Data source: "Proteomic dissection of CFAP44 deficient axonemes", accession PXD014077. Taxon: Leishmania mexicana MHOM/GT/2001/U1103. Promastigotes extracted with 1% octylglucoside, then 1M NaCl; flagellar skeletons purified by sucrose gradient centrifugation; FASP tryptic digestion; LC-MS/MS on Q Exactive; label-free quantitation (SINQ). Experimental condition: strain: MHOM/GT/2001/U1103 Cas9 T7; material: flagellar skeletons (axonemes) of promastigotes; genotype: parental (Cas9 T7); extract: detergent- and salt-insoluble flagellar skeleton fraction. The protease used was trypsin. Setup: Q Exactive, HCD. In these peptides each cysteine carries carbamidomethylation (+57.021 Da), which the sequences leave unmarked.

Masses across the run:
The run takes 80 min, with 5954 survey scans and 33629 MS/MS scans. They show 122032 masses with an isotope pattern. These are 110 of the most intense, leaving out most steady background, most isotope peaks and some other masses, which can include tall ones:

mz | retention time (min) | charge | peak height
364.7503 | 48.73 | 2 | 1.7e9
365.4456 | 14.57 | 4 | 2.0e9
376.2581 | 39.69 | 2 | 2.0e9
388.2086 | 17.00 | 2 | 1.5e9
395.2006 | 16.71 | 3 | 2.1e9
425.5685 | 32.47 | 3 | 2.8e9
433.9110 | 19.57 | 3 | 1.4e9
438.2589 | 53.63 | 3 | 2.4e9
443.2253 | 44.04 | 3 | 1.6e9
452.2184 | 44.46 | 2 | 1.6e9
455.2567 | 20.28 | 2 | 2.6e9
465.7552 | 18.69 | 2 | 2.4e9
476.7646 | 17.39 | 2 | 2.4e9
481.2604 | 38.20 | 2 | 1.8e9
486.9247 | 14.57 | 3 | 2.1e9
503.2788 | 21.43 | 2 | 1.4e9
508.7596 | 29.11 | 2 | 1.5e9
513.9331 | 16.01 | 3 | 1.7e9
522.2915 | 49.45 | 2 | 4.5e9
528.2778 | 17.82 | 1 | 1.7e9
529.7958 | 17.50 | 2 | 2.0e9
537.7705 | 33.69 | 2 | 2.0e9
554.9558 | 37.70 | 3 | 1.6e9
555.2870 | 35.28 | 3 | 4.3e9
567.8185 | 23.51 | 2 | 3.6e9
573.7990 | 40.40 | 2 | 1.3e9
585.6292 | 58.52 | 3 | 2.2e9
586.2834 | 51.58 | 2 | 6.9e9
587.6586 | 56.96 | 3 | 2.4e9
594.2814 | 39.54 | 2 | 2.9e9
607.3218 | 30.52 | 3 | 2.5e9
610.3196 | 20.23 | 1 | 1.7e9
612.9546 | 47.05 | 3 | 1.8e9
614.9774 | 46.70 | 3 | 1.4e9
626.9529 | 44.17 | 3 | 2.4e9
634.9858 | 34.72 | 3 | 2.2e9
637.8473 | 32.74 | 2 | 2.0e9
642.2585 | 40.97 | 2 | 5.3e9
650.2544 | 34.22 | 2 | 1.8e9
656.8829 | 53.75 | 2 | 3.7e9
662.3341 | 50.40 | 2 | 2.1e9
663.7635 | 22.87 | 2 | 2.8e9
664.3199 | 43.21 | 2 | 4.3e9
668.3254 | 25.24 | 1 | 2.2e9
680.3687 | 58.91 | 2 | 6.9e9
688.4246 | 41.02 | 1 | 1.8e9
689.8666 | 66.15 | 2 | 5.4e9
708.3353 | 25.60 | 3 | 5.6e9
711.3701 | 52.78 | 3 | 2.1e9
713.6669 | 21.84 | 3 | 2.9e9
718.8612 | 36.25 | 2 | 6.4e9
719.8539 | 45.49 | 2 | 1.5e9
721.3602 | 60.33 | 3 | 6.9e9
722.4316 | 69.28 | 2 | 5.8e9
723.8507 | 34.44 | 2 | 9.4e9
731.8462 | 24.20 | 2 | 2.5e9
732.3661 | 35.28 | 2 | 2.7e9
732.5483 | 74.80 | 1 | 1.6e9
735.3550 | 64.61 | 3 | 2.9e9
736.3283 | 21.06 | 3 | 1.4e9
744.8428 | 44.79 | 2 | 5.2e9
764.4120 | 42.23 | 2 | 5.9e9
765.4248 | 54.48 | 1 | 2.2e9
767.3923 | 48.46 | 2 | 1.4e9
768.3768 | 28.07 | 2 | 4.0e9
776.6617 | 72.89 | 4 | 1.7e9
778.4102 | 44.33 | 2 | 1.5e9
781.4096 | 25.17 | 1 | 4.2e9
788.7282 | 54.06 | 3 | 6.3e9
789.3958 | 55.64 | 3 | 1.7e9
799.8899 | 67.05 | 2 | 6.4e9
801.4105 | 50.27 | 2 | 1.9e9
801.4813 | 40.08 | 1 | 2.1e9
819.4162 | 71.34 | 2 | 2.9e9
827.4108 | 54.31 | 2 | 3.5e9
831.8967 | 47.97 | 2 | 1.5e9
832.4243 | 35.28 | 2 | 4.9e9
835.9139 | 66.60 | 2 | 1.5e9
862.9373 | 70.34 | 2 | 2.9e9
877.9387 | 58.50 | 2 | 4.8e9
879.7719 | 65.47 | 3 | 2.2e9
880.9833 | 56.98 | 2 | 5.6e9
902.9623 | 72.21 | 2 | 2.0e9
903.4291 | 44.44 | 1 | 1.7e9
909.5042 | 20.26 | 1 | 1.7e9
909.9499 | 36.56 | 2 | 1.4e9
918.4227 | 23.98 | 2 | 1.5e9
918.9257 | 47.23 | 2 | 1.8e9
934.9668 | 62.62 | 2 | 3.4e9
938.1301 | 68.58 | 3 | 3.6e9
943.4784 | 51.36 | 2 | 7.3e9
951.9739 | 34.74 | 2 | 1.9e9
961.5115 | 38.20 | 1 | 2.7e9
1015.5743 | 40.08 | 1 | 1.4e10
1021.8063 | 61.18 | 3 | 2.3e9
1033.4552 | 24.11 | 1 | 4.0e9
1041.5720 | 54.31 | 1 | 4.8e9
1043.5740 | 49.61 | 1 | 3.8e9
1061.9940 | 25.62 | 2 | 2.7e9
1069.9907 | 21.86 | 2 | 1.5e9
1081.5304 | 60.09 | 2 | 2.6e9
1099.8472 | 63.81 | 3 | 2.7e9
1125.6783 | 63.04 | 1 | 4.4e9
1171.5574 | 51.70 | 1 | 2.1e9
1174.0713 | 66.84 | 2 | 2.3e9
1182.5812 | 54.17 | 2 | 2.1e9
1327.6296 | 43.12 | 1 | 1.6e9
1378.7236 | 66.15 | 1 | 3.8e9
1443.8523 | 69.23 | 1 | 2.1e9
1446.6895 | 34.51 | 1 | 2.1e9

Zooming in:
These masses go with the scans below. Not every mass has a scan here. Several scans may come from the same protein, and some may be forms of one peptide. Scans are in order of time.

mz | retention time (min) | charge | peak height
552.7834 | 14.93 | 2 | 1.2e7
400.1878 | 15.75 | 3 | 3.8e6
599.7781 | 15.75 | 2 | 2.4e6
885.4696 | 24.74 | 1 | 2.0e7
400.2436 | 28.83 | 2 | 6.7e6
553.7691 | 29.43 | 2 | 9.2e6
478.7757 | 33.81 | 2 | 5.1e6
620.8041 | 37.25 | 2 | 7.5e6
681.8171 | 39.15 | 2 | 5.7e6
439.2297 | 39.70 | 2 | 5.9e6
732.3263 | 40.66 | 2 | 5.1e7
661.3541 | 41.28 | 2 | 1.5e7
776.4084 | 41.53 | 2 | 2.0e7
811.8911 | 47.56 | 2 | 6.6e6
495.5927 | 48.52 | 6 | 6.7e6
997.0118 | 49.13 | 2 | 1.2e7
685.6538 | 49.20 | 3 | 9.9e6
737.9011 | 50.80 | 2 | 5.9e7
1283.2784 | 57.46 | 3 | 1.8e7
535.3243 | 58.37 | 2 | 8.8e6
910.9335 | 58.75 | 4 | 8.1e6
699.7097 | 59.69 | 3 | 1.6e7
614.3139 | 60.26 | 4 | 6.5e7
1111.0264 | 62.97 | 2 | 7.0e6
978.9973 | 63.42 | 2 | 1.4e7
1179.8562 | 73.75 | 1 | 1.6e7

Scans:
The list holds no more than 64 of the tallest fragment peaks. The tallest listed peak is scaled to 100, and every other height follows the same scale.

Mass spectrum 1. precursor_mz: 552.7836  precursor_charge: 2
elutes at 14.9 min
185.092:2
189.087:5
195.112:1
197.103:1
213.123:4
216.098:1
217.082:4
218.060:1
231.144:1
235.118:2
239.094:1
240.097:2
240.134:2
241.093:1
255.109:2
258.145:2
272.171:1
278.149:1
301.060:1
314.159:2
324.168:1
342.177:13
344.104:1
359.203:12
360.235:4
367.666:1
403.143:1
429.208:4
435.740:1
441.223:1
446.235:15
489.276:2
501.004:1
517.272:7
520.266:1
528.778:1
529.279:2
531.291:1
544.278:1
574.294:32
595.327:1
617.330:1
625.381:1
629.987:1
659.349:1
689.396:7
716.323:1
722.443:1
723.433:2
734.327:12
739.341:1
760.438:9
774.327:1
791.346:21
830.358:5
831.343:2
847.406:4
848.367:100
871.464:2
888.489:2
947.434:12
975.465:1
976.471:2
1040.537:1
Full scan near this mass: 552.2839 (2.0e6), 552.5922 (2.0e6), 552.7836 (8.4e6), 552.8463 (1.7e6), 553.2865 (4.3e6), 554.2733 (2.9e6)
Best candidate: SEQASLEGKR, 75%
From: Uncharacterized protein (LMXM_36_1920, E9ASW5), if the peptide is right
Peaks accounted for: 760.438 -> y7, 689.396 -> y6, 189.087 -> a2, 217.082 -> b2, 360.235 -> y3, 871.464 -> y8-NH3, 489.276 -> y4, 888.489 -> y8, 435.740 -> y8-H2O++, 544.278 -> parent-NH3++

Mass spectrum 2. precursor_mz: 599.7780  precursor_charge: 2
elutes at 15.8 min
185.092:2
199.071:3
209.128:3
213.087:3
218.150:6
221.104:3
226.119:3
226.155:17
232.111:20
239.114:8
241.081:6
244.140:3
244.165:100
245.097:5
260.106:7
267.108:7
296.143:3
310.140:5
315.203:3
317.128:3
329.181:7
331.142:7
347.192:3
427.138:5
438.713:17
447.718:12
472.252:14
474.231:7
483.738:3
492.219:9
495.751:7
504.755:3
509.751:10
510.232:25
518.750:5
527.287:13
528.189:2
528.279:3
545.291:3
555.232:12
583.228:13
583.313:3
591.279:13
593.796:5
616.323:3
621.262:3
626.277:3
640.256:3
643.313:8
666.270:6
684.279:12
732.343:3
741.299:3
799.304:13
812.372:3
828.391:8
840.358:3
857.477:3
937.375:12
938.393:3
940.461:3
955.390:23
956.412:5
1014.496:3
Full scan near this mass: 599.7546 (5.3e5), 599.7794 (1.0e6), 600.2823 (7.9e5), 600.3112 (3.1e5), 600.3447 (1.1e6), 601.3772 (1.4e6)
Best candidate: GVCEHTGVDPK, 99%
From: serine C-palmitoyltransferase (LMXM_34_0320, E9B5S0)
Peaks accounted for: 244.165 -> y2, 955.390 -> b9, 226.155 -> y2-H2O, 583.228 -> b5, 684.279 -> b6, 555.232 -> a5, 937.375 -> b9-H2O, 666.270 -> b6-H2O, 427.138 -> int CEH, 741.299 -> b7, 812.372 -> a8, 317.128 -> b3, 840.358 -> b8, 616.323 -> y6, 528.189 -> int CEHT

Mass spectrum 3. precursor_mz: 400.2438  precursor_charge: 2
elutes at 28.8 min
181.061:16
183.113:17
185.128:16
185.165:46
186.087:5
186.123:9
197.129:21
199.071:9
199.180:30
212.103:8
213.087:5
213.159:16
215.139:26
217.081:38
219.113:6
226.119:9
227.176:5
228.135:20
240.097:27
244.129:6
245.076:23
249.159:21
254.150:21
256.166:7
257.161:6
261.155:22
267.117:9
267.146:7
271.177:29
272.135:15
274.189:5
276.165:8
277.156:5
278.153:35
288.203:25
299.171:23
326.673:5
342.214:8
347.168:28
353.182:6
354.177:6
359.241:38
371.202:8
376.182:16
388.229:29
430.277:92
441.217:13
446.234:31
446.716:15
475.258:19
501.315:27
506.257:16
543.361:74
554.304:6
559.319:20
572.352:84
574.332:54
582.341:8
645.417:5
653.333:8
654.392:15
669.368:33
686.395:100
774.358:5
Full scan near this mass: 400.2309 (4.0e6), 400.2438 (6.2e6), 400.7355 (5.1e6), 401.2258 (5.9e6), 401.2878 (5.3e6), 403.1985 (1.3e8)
Best candidate: INALNVR, 99%
From: ABC transporter (LMXM_32_1860, E9B422)
Peaks accounted for: 686.395 -> y6, 572.352 -> y5, 669.368 -> y6-NH3, 388.229 -> y3, 271.177 -> a3, 501.315 -> y4, 299.171 -> b3, 228.135 -> b2, 371.202 -> y3-NH3, 257.161 -> y2-NH3, 274.189 -> y2

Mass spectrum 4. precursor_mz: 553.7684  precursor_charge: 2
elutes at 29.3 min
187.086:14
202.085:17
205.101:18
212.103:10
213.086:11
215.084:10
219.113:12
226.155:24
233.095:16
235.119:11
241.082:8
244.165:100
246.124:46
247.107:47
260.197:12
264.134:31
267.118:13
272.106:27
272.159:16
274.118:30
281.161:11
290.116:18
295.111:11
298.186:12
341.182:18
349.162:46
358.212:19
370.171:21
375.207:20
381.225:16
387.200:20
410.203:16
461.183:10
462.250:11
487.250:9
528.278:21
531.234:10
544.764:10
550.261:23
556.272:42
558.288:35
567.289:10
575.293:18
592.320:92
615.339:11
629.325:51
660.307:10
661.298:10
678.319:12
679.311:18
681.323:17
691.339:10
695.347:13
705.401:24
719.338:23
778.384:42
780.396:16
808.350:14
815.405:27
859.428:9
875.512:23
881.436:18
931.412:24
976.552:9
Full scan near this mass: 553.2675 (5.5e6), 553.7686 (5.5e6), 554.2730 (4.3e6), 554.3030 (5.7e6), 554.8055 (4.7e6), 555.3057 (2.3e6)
Best candidate: QYWAAENPK, 99%
From: Uncharacterized protein (LMXM_25_1000, E9AXH8)
Peaks accounted for: 244.165 -> y2, 629.325 -> y6, 558.288 -> y5, 264.134 -> a2, 274.118 -> b2-H2O, 815.405 -> y7, 226.155 -> y2-H2O, 358.212 -> y3, 341.182 -> y3-NH3, 461.183 -> b3-NH3, 544.764 -> parent-H2O++, 531.234 -> b4-H2O, 487.250 -> y4
Further peaks fit a co-eluting peptide: MTGLIPNHPK/2 at m/z 554.30, with 233.095 -> b2, 290.116 -> b3, 381.225 -> y3, 592.320 -> y5, 705.401 -> y6, 875.512 -> y8, 976.552 -> y9

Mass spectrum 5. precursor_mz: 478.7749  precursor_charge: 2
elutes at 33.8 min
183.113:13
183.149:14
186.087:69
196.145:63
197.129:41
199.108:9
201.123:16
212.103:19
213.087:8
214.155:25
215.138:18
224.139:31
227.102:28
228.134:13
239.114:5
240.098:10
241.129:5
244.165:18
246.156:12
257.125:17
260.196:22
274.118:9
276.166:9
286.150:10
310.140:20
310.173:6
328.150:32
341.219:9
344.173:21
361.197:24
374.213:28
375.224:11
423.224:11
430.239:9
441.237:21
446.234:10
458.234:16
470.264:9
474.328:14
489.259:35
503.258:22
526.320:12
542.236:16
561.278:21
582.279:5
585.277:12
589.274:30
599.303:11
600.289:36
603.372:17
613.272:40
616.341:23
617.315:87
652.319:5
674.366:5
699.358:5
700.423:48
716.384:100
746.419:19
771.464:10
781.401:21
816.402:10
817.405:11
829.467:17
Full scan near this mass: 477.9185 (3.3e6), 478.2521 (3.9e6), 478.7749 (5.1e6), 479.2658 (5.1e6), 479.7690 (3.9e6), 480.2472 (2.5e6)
Best candidate: ANAPETLLK, 99%
From: Intraflagellar transport protein 172 (LMXM_21_0980, E9AV82)
Peaks accounted for: 186.087 -> b2, 700.423 -> y6, 260.196 -> y2, 257.125 -> b3, 603.372 -> y5, 474.328 -> y4, 240.098 -> b3-NH3, 771.464 -> y7, 470.264 -> parent-NH3++, 239.114 -> b3-H2O
Further peaks fit a co-eluting peptide: TREAMLNLEAQR/3 at m/z 477.92, with 374.213 -> y3, 458.234 -> b4, 503.258 -> y4, 589.274 -> b5, 616.341 -> y5, 816.402 -> b7

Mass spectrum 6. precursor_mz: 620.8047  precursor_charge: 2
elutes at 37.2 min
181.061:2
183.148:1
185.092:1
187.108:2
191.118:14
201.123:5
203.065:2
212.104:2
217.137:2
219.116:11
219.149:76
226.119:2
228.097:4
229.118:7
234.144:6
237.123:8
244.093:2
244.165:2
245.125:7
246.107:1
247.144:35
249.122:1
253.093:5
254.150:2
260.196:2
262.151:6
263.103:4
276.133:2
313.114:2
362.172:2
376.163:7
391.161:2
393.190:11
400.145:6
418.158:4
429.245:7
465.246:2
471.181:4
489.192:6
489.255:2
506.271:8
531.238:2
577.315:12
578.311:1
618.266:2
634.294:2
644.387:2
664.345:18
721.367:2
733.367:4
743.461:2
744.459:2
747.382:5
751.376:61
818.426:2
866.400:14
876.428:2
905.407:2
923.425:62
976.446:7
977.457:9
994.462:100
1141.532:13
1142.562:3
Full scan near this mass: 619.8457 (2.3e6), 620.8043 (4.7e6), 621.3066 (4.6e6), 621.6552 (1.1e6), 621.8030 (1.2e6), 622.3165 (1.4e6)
Best candidate: VFAGDSSAIMSR, 99%
From: Uncharacterized protein (LMXM_18_1630, E9ARU8)
Peaks accounted for: 994.462 -> y10, 219.149 -> a2, 923.425 -> y9, 751.376 -> y7, 247.144 -> b2, 664.345 -> y6, 866.400 -> y8, 1141.532 -> y11, 577.315 -> y5, 393.190 -> y3, 977.457 -> y10-H2O isotope, 506.271 -> y4, 376.163 -> y3-NH3, 245.125 -> y2-NH3, 976.446 -> y10-H2O, 262.151 -> y2, 733.367 -> y7-H2O, 228.097 -> int SSA-H2O, 391.161 -> int FAGD, 244.093 -> int AGD, 905.407 -> y9-H2O, 203.065 -> int DS, 276.133 -> int FAG, 246.107 -> int SSA

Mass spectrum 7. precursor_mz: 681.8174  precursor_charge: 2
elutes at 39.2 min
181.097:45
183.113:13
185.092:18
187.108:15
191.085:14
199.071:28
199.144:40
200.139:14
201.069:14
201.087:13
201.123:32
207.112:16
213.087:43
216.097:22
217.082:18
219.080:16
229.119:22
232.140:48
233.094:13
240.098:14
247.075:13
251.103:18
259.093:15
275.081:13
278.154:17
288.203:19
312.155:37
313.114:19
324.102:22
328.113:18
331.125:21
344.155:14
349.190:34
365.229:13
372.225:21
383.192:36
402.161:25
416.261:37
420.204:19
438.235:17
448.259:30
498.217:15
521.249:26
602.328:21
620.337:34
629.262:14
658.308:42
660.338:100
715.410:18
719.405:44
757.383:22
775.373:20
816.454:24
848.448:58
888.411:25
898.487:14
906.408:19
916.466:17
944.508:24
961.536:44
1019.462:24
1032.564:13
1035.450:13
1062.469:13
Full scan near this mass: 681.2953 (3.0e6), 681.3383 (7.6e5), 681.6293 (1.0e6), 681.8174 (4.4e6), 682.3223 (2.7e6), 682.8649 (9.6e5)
Best candidate: VVEEMDPDVAMK, 99%
From: Intraflagellar transport protein 172 (LMXM_21_0980, E9AV82)
Peaks accounted for: 660.338 -> y6, 199.144 -> b2, 349.190 -> y3, 448.259 -> y4, 775.373 -> y7, 906.408 -> y8, 278.154 -> y2, 1035.450 -> y9
Further peaks fit a co-eluting peptide: YCNLESQQMMVHTGMGR/3 at m/z 681.30, with 232.140 -> y2, 324.102 -> b2, 420.204 -> y4, 521.249 -> y5, 658.308 -> y6, 757.383 -> y7, 1019.462 -> y9

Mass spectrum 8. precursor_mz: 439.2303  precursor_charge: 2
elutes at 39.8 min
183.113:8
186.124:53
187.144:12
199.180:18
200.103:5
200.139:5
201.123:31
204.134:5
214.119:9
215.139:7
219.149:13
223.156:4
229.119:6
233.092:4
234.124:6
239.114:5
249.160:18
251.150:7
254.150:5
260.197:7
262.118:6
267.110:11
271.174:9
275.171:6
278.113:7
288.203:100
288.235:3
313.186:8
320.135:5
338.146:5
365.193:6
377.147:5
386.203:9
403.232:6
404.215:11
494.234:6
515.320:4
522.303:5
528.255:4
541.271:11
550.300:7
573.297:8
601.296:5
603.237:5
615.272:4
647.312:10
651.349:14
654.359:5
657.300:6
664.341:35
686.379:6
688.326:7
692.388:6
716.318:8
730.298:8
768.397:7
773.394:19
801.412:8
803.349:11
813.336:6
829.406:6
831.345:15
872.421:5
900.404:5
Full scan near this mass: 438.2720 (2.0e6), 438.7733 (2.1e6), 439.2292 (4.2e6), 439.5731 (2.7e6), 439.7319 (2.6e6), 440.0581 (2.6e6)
Best candidate: NVNFDLR, 98%
From: GOLD domain-containing protein (LMXM_30_1110, E9B1Q8)
Peaks accounted for: 288.203 -> y2, 186.124 -> a2, 664.341 -> y5, 647.312 -> y5-NH3, 386.203 -> y3-NH3, 214.119 -> b2, 271.174 -> y2-NH3, 550.300 -> y4, 403.232 -> y3, 377.147 -> int NFD

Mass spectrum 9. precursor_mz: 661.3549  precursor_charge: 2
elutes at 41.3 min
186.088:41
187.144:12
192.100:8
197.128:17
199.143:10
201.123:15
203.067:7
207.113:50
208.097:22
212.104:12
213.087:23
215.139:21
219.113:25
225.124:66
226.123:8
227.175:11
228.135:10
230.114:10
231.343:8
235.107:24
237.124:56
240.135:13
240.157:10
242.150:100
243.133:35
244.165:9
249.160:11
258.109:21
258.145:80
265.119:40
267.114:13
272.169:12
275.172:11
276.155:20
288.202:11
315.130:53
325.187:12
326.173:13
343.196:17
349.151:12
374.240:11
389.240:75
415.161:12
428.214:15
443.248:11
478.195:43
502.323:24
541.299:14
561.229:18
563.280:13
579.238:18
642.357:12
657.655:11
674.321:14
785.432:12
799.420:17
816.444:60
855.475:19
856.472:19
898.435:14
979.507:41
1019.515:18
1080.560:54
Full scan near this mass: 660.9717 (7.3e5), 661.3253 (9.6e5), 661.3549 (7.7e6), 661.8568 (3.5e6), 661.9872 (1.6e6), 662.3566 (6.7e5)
Best candidate: LQTYGQEILEK, 99%
From: Uncharacterized protein (LMXM_20_1490, E9AUT8)
Peaks accounted for: 242.150 -> b2, 258.145 -> y2-H2O, 389.240 -> y3, 225.124 -> b2-NH3, 816.444 -> y7, 237.124 -> int TY-CO, 1080.560 -> y9, 315.130 -> int GQE, 478.195 -> int YGQE, 979.507 -> y8, 186.088 -> int GQ, 265.119 -> int TY, 243.133 -> int EI, 502.323 -> y4, 258.109 -> int QE, 215.139 -> int EI-CO, 276.155 -> y2, 343.196 -> b3, 799.420 -> y7-NH3, 428.214 -> int GQEI, 326.173 -> b3-NH3, 563.280 -> b5, 349.151 -> int YGQ, 212.104 -> int QT-H2O, 325.187 -> b3-H2O, 227.175 -> int IL, 230.114 -> int QT

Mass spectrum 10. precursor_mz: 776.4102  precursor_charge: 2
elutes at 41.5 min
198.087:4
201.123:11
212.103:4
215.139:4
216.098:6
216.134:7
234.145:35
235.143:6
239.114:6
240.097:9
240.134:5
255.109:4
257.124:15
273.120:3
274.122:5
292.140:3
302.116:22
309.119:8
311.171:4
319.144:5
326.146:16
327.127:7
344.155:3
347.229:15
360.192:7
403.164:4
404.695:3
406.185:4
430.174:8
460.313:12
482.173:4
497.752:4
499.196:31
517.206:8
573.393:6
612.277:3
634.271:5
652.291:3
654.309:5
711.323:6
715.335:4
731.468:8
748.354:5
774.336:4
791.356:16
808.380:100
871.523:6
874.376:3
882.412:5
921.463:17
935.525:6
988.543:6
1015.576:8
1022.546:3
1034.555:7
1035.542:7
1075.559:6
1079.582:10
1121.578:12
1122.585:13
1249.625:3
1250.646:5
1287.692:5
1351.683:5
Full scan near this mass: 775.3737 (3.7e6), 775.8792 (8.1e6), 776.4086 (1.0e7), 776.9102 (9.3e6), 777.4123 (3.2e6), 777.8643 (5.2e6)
Best candidate: LTYVSPAASTVVESK, 30%
From: Uncharacterized protein (LMXM_36_1920, E9ASW5), if the peptide is right
Peaks accounted for: 234.145 -> y2, 360.192 -> b3-H2O, 216.134 -> y2-H2O, 988.543 -> y10, 1075.559 -> y11, 215.139 -> b2

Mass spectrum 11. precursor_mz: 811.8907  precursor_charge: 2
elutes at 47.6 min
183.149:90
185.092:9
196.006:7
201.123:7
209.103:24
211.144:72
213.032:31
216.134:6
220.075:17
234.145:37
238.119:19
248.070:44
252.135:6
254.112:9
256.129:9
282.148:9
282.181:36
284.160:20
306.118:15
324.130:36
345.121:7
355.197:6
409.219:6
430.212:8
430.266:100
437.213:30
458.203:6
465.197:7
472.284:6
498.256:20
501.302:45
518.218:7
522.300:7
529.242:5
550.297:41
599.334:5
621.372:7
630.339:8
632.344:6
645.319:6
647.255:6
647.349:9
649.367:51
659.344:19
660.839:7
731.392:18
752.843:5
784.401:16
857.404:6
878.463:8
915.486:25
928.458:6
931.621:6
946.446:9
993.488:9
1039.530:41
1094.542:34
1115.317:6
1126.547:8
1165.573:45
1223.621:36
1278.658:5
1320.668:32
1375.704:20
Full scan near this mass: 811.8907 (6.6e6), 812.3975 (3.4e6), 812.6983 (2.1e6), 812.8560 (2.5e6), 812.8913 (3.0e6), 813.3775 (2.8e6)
Best candidate: SCPLATDFTEAPVSK, 99%
From: Uncharacterized protein (LMXM_20_1490, E9AUT8)
Peaks accounted for: 430.266 -> y4, 501.302 -> y5, 1165.573 -> y11, 248.070 -> b2, 234.145 -> y2, 282.181 -> int PLA, 1094.542 -> y10, 498.256 -> int PLATD, 284.160 -> int PVS, 1375.704 -> y13, 731.392 -> y7, 220.075 -> a2, 993.488 -> y9, 630.339 -> y6, 430.212 -> a4, 878.463 -> y8, 465.197 -> int TDFT, 345.121 -> b3, 355.197 -> int APVS, 458.203 -> b4, 216.134 -> y2-H2O, 1278.658 -> y12, 529.242 -> b5

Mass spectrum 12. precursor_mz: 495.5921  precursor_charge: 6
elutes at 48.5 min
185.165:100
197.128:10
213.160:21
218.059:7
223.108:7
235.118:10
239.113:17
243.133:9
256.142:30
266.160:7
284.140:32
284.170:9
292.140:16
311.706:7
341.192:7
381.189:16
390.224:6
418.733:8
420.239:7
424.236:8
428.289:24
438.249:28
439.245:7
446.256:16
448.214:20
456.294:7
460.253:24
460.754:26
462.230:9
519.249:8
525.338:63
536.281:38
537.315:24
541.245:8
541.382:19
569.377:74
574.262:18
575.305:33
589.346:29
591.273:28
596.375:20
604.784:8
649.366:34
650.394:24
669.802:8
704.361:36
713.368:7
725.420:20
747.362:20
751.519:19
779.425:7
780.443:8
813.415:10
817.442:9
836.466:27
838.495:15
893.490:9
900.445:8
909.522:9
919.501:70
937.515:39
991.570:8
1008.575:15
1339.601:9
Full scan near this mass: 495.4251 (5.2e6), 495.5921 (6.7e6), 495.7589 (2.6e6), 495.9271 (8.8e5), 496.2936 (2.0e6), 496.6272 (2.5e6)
Best candidate: unassigned
Seems to contain ions of: IRSVLPLIENNSK/3 at m/z 494.96, with 456.294 -> b4, 462.230 -> y4, 569.377 -> b5, 591.273 -> y5, 704.361 -> y6, 817.442 -> y7

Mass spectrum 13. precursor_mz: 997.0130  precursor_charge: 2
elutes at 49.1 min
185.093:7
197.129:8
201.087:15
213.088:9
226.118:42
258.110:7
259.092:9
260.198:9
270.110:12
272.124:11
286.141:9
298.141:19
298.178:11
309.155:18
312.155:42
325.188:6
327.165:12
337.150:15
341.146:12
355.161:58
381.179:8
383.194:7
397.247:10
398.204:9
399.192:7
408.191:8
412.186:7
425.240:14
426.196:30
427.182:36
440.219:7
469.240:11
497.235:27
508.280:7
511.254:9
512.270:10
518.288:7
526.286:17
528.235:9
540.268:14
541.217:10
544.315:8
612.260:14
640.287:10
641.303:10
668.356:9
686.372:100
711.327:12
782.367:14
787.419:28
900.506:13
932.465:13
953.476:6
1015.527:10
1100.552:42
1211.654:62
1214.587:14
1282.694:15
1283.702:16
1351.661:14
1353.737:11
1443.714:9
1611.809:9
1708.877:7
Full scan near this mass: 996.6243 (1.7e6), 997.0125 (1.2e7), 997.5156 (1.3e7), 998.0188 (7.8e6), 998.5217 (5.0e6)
Best candidate: VADPGAEAAPVDITPAEEIK, 99%
From: Uncharacterized protein (LMXM_18_1630, E9ARU8)
Peaks accounted for: 686.372 -> y6, 1211.654 -> y11, 355.161 -> int PGAE, 312.155 -> int PVD, 226.118 -> int PGA, 427.182 -> int PAEE, 787.419 -> y7, 497.235 -> int PGAEAA, 298.141 -> int PAE, 526.286 -> int PVDIT, 1283.702 -> y12 isotope, 1282.694 -> y12, 425.240 -> int PVDI, 540.268 -> int PAEEI, 782.367 -> b9, 900.506 -> y8, 341.146 -> int ADPG, 270.110 -> int DPG, 711.327 -> b8, 1353.737 -> y13, 272.124 -> int AEA, 640.287 -> b7, 1015.527 -> y9, 668.356 -> y6-H2O, 511.254 -> b6, 260.198 -> y2, 286.141 -> b3, 383.194 -> b4, 518.288 -> y4, 399.192 -> int TPAE, 440.219 -> b5, 258.110 -> int GAE

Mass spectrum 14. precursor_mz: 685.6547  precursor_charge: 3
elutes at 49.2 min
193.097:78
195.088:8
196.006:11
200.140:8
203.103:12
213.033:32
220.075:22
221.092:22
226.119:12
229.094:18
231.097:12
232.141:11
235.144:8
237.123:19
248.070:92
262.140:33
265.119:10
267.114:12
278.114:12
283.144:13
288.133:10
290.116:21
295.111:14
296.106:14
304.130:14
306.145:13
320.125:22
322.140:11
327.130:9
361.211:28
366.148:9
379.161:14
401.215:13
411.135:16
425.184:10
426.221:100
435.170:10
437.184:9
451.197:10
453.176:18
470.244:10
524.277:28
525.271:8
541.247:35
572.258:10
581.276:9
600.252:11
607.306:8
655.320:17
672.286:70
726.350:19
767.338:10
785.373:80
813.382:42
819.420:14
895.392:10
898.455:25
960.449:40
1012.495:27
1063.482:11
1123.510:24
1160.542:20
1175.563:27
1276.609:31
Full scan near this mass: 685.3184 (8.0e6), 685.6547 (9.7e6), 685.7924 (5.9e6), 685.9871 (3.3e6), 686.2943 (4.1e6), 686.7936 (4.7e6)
Best candidate: none found
Seems to contain ions of: TAVGEGTFVPGACTIHEAYAMAHDCPAEPPAQCHASHR/6 at m/z 684.81, with 470.244 -> y4, 607.306 -> y5, 767.338 -> y6, 895.392 -> y7, 1063.482 -> y9, 1160.542 -> y10

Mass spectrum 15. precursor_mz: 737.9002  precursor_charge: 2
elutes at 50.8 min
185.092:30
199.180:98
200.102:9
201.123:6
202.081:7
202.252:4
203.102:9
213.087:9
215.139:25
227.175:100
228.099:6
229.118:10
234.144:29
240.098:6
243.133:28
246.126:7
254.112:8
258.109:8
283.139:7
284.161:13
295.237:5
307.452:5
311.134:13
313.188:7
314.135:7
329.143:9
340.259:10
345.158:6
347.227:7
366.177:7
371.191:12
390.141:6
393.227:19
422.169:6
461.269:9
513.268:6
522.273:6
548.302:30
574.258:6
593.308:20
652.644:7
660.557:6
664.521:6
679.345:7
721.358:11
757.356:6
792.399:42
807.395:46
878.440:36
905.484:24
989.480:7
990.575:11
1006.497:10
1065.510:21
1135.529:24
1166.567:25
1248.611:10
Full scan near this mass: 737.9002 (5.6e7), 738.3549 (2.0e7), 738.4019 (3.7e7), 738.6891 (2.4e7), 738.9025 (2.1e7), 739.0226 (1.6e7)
Best candidate: LLLEQAAGMSNISK, 99%
From: Uncharacterized protein (LMXM_25_1000, E9AXH8)
Peaks accounted for: 227.175 -> b2, 199.180 -> a2, 807.395 -> y8, 878.440 -> y9, 548.302 -> y5, 234.144 -> y2, 243.133 -> int LE, 215.139 -> int LE-CO, 1135.529 -> y11, 311.134 -> int EQA-H2O, 371.191 -> int LEQ, 1248.611 -> y12, 340.259 -> b3, 1006.497 -> y10, 461.269 -> y4, 329.143 -> int EQA, 200.102 -> int QA, 258.109 -> int EQ, 202.081 -> int SN, 989.480 -> y10-NH3, 679.345 -> y6, 347.227 -> y3, 390.141 -> int GMSN, 201.123 -> int IS, 240.098 -> int EQ-H2O
Further peaks fit a co-eluting peptide: TTVEASSAQTATCLAQAEAFR/3 at m/z 738.36, with 203.102 -> b2, 721.358 -> y6, 792.399 -> y7, 905.484 -> y8, 1065.510 -> y9, 1166.567 -> y10

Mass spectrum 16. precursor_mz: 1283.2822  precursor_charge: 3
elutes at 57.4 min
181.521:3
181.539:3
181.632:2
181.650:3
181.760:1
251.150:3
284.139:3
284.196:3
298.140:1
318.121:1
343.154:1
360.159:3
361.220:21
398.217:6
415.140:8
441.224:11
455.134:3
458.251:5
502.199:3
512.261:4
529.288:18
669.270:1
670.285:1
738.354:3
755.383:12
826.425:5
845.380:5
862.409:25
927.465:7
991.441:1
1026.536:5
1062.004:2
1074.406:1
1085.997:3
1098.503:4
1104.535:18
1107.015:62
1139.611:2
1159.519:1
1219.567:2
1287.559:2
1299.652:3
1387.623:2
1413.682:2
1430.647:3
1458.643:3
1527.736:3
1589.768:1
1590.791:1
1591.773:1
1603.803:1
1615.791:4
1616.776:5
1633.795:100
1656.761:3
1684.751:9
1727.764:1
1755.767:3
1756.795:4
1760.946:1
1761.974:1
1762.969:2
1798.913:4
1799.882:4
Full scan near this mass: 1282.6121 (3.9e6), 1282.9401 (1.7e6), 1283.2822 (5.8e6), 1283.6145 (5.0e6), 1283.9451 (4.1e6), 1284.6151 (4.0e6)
Best candidate: unassigned

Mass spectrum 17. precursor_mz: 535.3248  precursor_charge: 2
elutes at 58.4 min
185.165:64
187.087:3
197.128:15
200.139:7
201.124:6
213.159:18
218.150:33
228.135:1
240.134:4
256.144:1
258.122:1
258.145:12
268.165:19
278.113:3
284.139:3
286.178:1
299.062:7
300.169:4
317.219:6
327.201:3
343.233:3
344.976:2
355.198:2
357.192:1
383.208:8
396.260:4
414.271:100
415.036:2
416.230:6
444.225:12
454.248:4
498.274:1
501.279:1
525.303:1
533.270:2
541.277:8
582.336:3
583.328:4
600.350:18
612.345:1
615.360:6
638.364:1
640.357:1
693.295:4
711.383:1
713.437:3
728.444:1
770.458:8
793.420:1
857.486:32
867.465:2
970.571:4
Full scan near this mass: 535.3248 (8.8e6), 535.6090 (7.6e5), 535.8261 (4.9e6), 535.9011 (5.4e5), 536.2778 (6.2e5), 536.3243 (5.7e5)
Best candidate: VLSGLWPVAK, 99%
From: ABC transporter (LMXM_32_1860, E9B422)
Peaks accounted for: 414.271 -> y4, 185.165 -> a2, 218.150 -> y2, 857.486 -> y8, 268.165 -> int PVA, 213.159 -> b2, 600.350 -> y5, 197.128 -> int PV, 444.225 -> int SGLW, 258.145 -> int LSG, 383.208 -> int WPV, 770.458 -> y7, 200.139 -> y2-H2O, 201.124 -> y2-NH3, 317.219 -> y3, 970.571 -> y9, 583.328 -> y5-NH3, 396.260 -> y4-H2O, 300.169 -> int LW, 240.134 -> int LSG-H2O, 284.139 -> int WP, 713.437 -> y6, 357.192 -> int GLW, 256.144 -> int WP-CO, 638.364 -> b6-H2O

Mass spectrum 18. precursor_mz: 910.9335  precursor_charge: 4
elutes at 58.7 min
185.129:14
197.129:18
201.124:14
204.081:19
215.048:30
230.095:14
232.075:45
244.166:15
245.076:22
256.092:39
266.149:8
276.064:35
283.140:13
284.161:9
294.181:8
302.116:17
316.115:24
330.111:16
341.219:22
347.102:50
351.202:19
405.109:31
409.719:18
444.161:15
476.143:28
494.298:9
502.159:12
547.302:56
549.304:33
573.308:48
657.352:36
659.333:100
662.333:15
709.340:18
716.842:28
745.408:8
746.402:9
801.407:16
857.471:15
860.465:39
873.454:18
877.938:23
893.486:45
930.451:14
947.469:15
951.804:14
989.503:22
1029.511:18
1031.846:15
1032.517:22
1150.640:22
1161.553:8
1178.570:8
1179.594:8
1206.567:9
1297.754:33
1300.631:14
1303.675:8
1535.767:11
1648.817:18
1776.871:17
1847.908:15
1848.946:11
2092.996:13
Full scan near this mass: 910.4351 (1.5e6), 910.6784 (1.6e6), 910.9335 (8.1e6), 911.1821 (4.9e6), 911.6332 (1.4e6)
Best candidate: ACDEAGALTSTAPTRFELSSAAN(deam)GDVVERDMLAGR as its M+1 isotope, 90%
From: Uncharacterized protein (LMXM_25_1000, E9AXH8)
Peaks accounted for: 659.333 -> y12++, 547.302 -> y5, 347.102 -> b3, 573.308 -> y10++, 232.075 -> b2, 405.109 -> int CDE, 716.842 -> y13++, 476.143 -> b4, 316.115 -> int DEA, 204.081 -> a2, 409.719 -> y7++, 1029.511 -> y9-NH3, 801.407 -> y7-NH3, 662.333 -> y6, 947.469 -> y8, 1031.846 -> y30+++, 930.451 -> y8-NH3, 1300.631 -> y12-NH3

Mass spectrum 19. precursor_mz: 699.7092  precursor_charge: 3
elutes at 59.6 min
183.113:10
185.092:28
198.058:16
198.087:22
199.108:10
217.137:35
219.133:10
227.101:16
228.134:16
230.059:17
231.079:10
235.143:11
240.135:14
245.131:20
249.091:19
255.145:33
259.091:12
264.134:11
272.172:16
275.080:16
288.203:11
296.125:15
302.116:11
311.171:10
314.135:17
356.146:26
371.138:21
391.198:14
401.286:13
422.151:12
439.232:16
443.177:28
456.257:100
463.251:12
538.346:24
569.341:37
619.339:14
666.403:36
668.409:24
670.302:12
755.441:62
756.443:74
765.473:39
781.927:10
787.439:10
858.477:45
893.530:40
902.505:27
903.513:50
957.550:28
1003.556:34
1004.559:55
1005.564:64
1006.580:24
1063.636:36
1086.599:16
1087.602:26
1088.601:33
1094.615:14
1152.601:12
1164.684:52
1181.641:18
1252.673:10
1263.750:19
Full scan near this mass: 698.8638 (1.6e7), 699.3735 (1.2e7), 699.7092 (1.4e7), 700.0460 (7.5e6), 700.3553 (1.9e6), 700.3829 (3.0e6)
Best candidate: SPEEVQYVTGLQVQHLLR as its M+1 isotope, 99%
From: Intraflagellar transport protein 172 (LMXM_21_0980, E9AV82)
Peaks accounted for: 1164.684 -> y10, 893.530 -> y7, 765.473 -> y6, 1063.636 -> y9, 666.403 -> y5, 443.177 -> b4, 185.092 -> b2, 356.146 -> int PEE, 538.346 -> y4, 1263.750 -> y11, 314.135 -> b3, 296.125 -> b3-H2O, 391.198 -> int VQY, 401.286 -> y3, 670.302 -> b6, 288.203 -> y2

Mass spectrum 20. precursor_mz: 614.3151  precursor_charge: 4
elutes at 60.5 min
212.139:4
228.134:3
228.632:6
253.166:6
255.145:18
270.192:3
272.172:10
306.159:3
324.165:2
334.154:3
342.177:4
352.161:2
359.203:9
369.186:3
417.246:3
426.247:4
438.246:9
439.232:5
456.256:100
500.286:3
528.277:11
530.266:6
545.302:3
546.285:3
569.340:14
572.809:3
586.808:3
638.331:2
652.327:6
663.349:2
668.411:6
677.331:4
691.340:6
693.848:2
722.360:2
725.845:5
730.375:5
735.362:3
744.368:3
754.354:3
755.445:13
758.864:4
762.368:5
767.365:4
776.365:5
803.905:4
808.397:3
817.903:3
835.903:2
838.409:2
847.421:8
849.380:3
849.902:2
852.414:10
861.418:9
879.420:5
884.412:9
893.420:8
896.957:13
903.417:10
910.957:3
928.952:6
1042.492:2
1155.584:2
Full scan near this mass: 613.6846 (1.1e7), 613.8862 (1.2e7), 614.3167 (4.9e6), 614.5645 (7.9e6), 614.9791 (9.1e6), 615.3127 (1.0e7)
Best candidate: unknown

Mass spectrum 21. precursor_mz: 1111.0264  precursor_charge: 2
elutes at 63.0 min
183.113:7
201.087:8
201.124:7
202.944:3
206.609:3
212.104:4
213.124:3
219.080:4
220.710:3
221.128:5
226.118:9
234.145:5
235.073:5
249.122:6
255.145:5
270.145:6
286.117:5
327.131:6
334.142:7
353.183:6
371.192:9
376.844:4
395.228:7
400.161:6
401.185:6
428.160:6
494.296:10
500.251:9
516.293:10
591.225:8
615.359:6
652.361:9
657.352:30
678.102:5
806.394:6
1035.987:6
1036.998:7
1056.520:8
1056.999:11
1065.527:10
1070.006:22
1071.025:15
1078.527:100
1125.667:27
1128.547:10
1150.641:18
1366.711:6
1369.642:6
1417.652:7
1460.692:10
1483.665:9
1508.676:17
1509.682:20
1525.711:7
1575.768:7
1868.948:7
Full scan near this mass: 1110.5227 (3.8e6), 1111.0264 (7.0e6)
Best candidate: none found

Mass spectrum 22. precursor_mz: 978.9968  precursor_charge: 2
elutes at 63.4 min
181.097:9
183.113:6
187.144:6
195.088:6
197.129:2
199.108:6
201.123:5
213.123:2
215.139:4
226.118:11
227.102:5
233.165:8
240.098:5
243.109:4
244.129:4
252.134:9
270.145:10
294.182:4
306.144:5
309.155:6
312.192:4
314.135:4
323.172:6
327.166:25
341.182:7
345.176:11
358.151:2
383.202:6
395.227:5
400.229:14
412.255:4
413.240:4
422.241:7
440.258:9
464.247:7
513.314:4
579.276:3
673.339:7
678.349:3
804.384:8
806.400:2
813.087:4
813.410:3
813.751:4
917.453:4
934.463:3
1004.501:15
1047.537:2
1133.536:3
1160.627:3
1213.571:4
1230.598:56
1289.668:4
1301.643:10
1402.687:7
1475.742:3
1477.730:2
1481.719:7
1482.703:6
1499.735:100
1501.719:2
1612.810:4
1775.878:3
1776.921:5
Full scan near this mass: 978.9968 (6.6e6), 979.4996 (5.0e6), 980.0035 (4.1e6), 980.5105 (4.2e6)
Best candidate: GSVTLPTAPESLMCLPQR, 99%
From: ABC transporter (LMXM_32_1860, E9B422)
Peaks accounted for: 1499.735 -> y13, 1230.598 -> y10, 327.166 -> b4-H2O, 1004.501 -> y8, 400.229 -> y3, 345.176 -> b4, 226.118 -> b3-H2O, 270.145 -> int PTA, 1301.643 -> y11, 252.134 -> int PTA-H2O, 440.258 -> b5-H2O, 181.097 -> int PT-H2O, 804.384 -> y6, 1481.719 -> y13-H2O, 1402.687 -> y12, 673.339 -> y5, 183.113 -> int VT-H2O, 199.108 -> int PT, 187.144 -> int TL-CO, 383.202 -> y3-NH3, 1482.703 -> y13-NH3, 201.123 -> int VT, 227.102 -> int PE, 917.453 -> y7, 312.192 -> int TLP, 314.135 -> int PES, 513.314 -> y4, 1213.571 -> y10-NH3, 1612.810 -> y14, 294.182 -> int TLP-H2O, 215.139 -> int TL, 413.240 -> int TLPT, 244.129 -> b3, 1133.536 -> y9, 197.129 -> int TL-H2O
Further peaks fit a co-eluting peptide: FLEQQNQVLQTKWELLQQVDTSTR/3 at m/z 978.18, with 464.247 -> y4, 579.276 -> y5, 806.400 -> y7, 934.463 -> y8, 1047.537 -> y9, 1160.627 -> y10, 1289.668 -> y11, 1475.742 -> y12

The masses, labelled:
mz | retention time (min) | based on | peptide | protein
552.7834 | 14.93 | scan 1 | SEQASLEGKR (uncertain) | Uncharacterized protein (E9ASW5), if the peptide is right
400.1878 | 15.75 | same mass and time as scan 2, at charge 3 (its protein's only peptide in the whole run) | GVCEHTGVDPK | serine C-palmitoyltransferase (E9B5S0) (rests on one peptide)
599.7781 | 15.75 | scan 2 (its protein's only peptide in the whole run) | GVCEHTGVDPK | serine C-palmitoyltransferase (E9B5S0) (rests on one peptide)
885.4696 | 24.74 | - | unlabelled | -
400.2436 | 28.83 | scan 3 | INALNVR | ABC transporter (E9B422)
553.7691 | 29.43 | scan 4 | QYWAAENPK | Uncharacterized protein (E9AXH8)
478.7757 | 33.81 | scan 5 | ANAPETLLK | Intraflagellar transport protein 172 (E9AV82)
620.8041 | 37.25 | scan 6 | VFAGDSSAIMSR | Uncharacterized protein (E9ARU8)
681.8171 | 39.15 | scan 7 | VVEEMDPDVAMK | Intraflagellar transport protein 172 (E9AV82)
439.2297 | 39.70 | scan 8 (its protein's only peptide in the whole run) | NVNFDLR | GOLD domain-containing protein (E9B1Q8) (rests on one peptide)
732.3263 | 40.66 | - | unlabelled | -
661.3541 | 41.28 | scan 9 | LQTYGQEILEK | Uncharacterized protein (E9AUT8)
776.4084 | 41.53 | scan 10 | LTYVSPAASTVVESK (only a guess) | Uncharacterized protein (E9ASW5), if the peptide is right
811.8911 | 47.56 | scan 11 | SCPLATDFTEAPVSK | Uncharacterized protein (E9AUT8)
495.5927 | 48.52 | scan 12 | unlabelled | -
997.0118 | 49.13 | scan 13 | VADPGAEAAPVDITPAEEIK | Uncharacterized protein (E9ARU8)
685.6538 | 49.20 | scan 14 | unlabelled | -
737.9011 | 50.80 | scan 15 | LLLEQAAGMSNISK | Uncharacterized protein (E9AXH8)
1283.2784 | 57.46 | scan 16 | unlabelled | -
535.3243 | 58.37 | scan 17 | VLSGLWPVAK | ABC transporter (E9B422)
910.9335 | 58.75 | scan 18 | ACDEAGALTSTAPTRFELSSAAN(deam)GDVVERDMLAGR as its M+1 isotope | Uncharacterized protein (E9AXH8)
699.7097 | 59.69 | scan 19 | SPEEVQYVTGLQVQHLLR as its M+1 isotope | Intraflagellar transport protein 172 (E9AV82)
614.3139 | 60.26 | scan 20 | unlabelled | -
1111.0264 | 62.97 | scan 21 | unlabelled | -
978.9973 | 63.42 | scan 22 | GSVTLPTAPESLMCLPQR | ABC transporter (E9B422)
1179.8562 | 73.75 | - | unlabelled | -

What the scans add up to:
- Scans 3, 17 and 22: 3 peptides of ABC transporter (LMXM_32_1860, E9B422). These scans cover residues 405-411 and 469-496 of its 640 residues.
- Scans 4, 15 and 18: 3 peptides of Uncharacterized protein (LMXM_25_1000, E9AXH8). These scans cover residues 616-659 and 742-755 of its 758 residues.
- Scans 5, 7 and 19: 3 peptides of Intraflagellar transport protein 172 (LMXM_21_0980, E9AV82). These scans cover residues 1282-1290, 1460-1471 and 1490-1507 of its 1800 residues.
- Scans 6 and 13: 2 peptides of Uncharacterized protein (LMXM_18_1630, E9ARU8). These scans cover residues 112-131 and 162-173 of its 256 residues.
- Scans 9 and 11: 2 peptides of Uncharacterized protein (LMXM_20_1490, E9AUT8). These scans cover residues 673-683 and 721-735 of its 975 residues.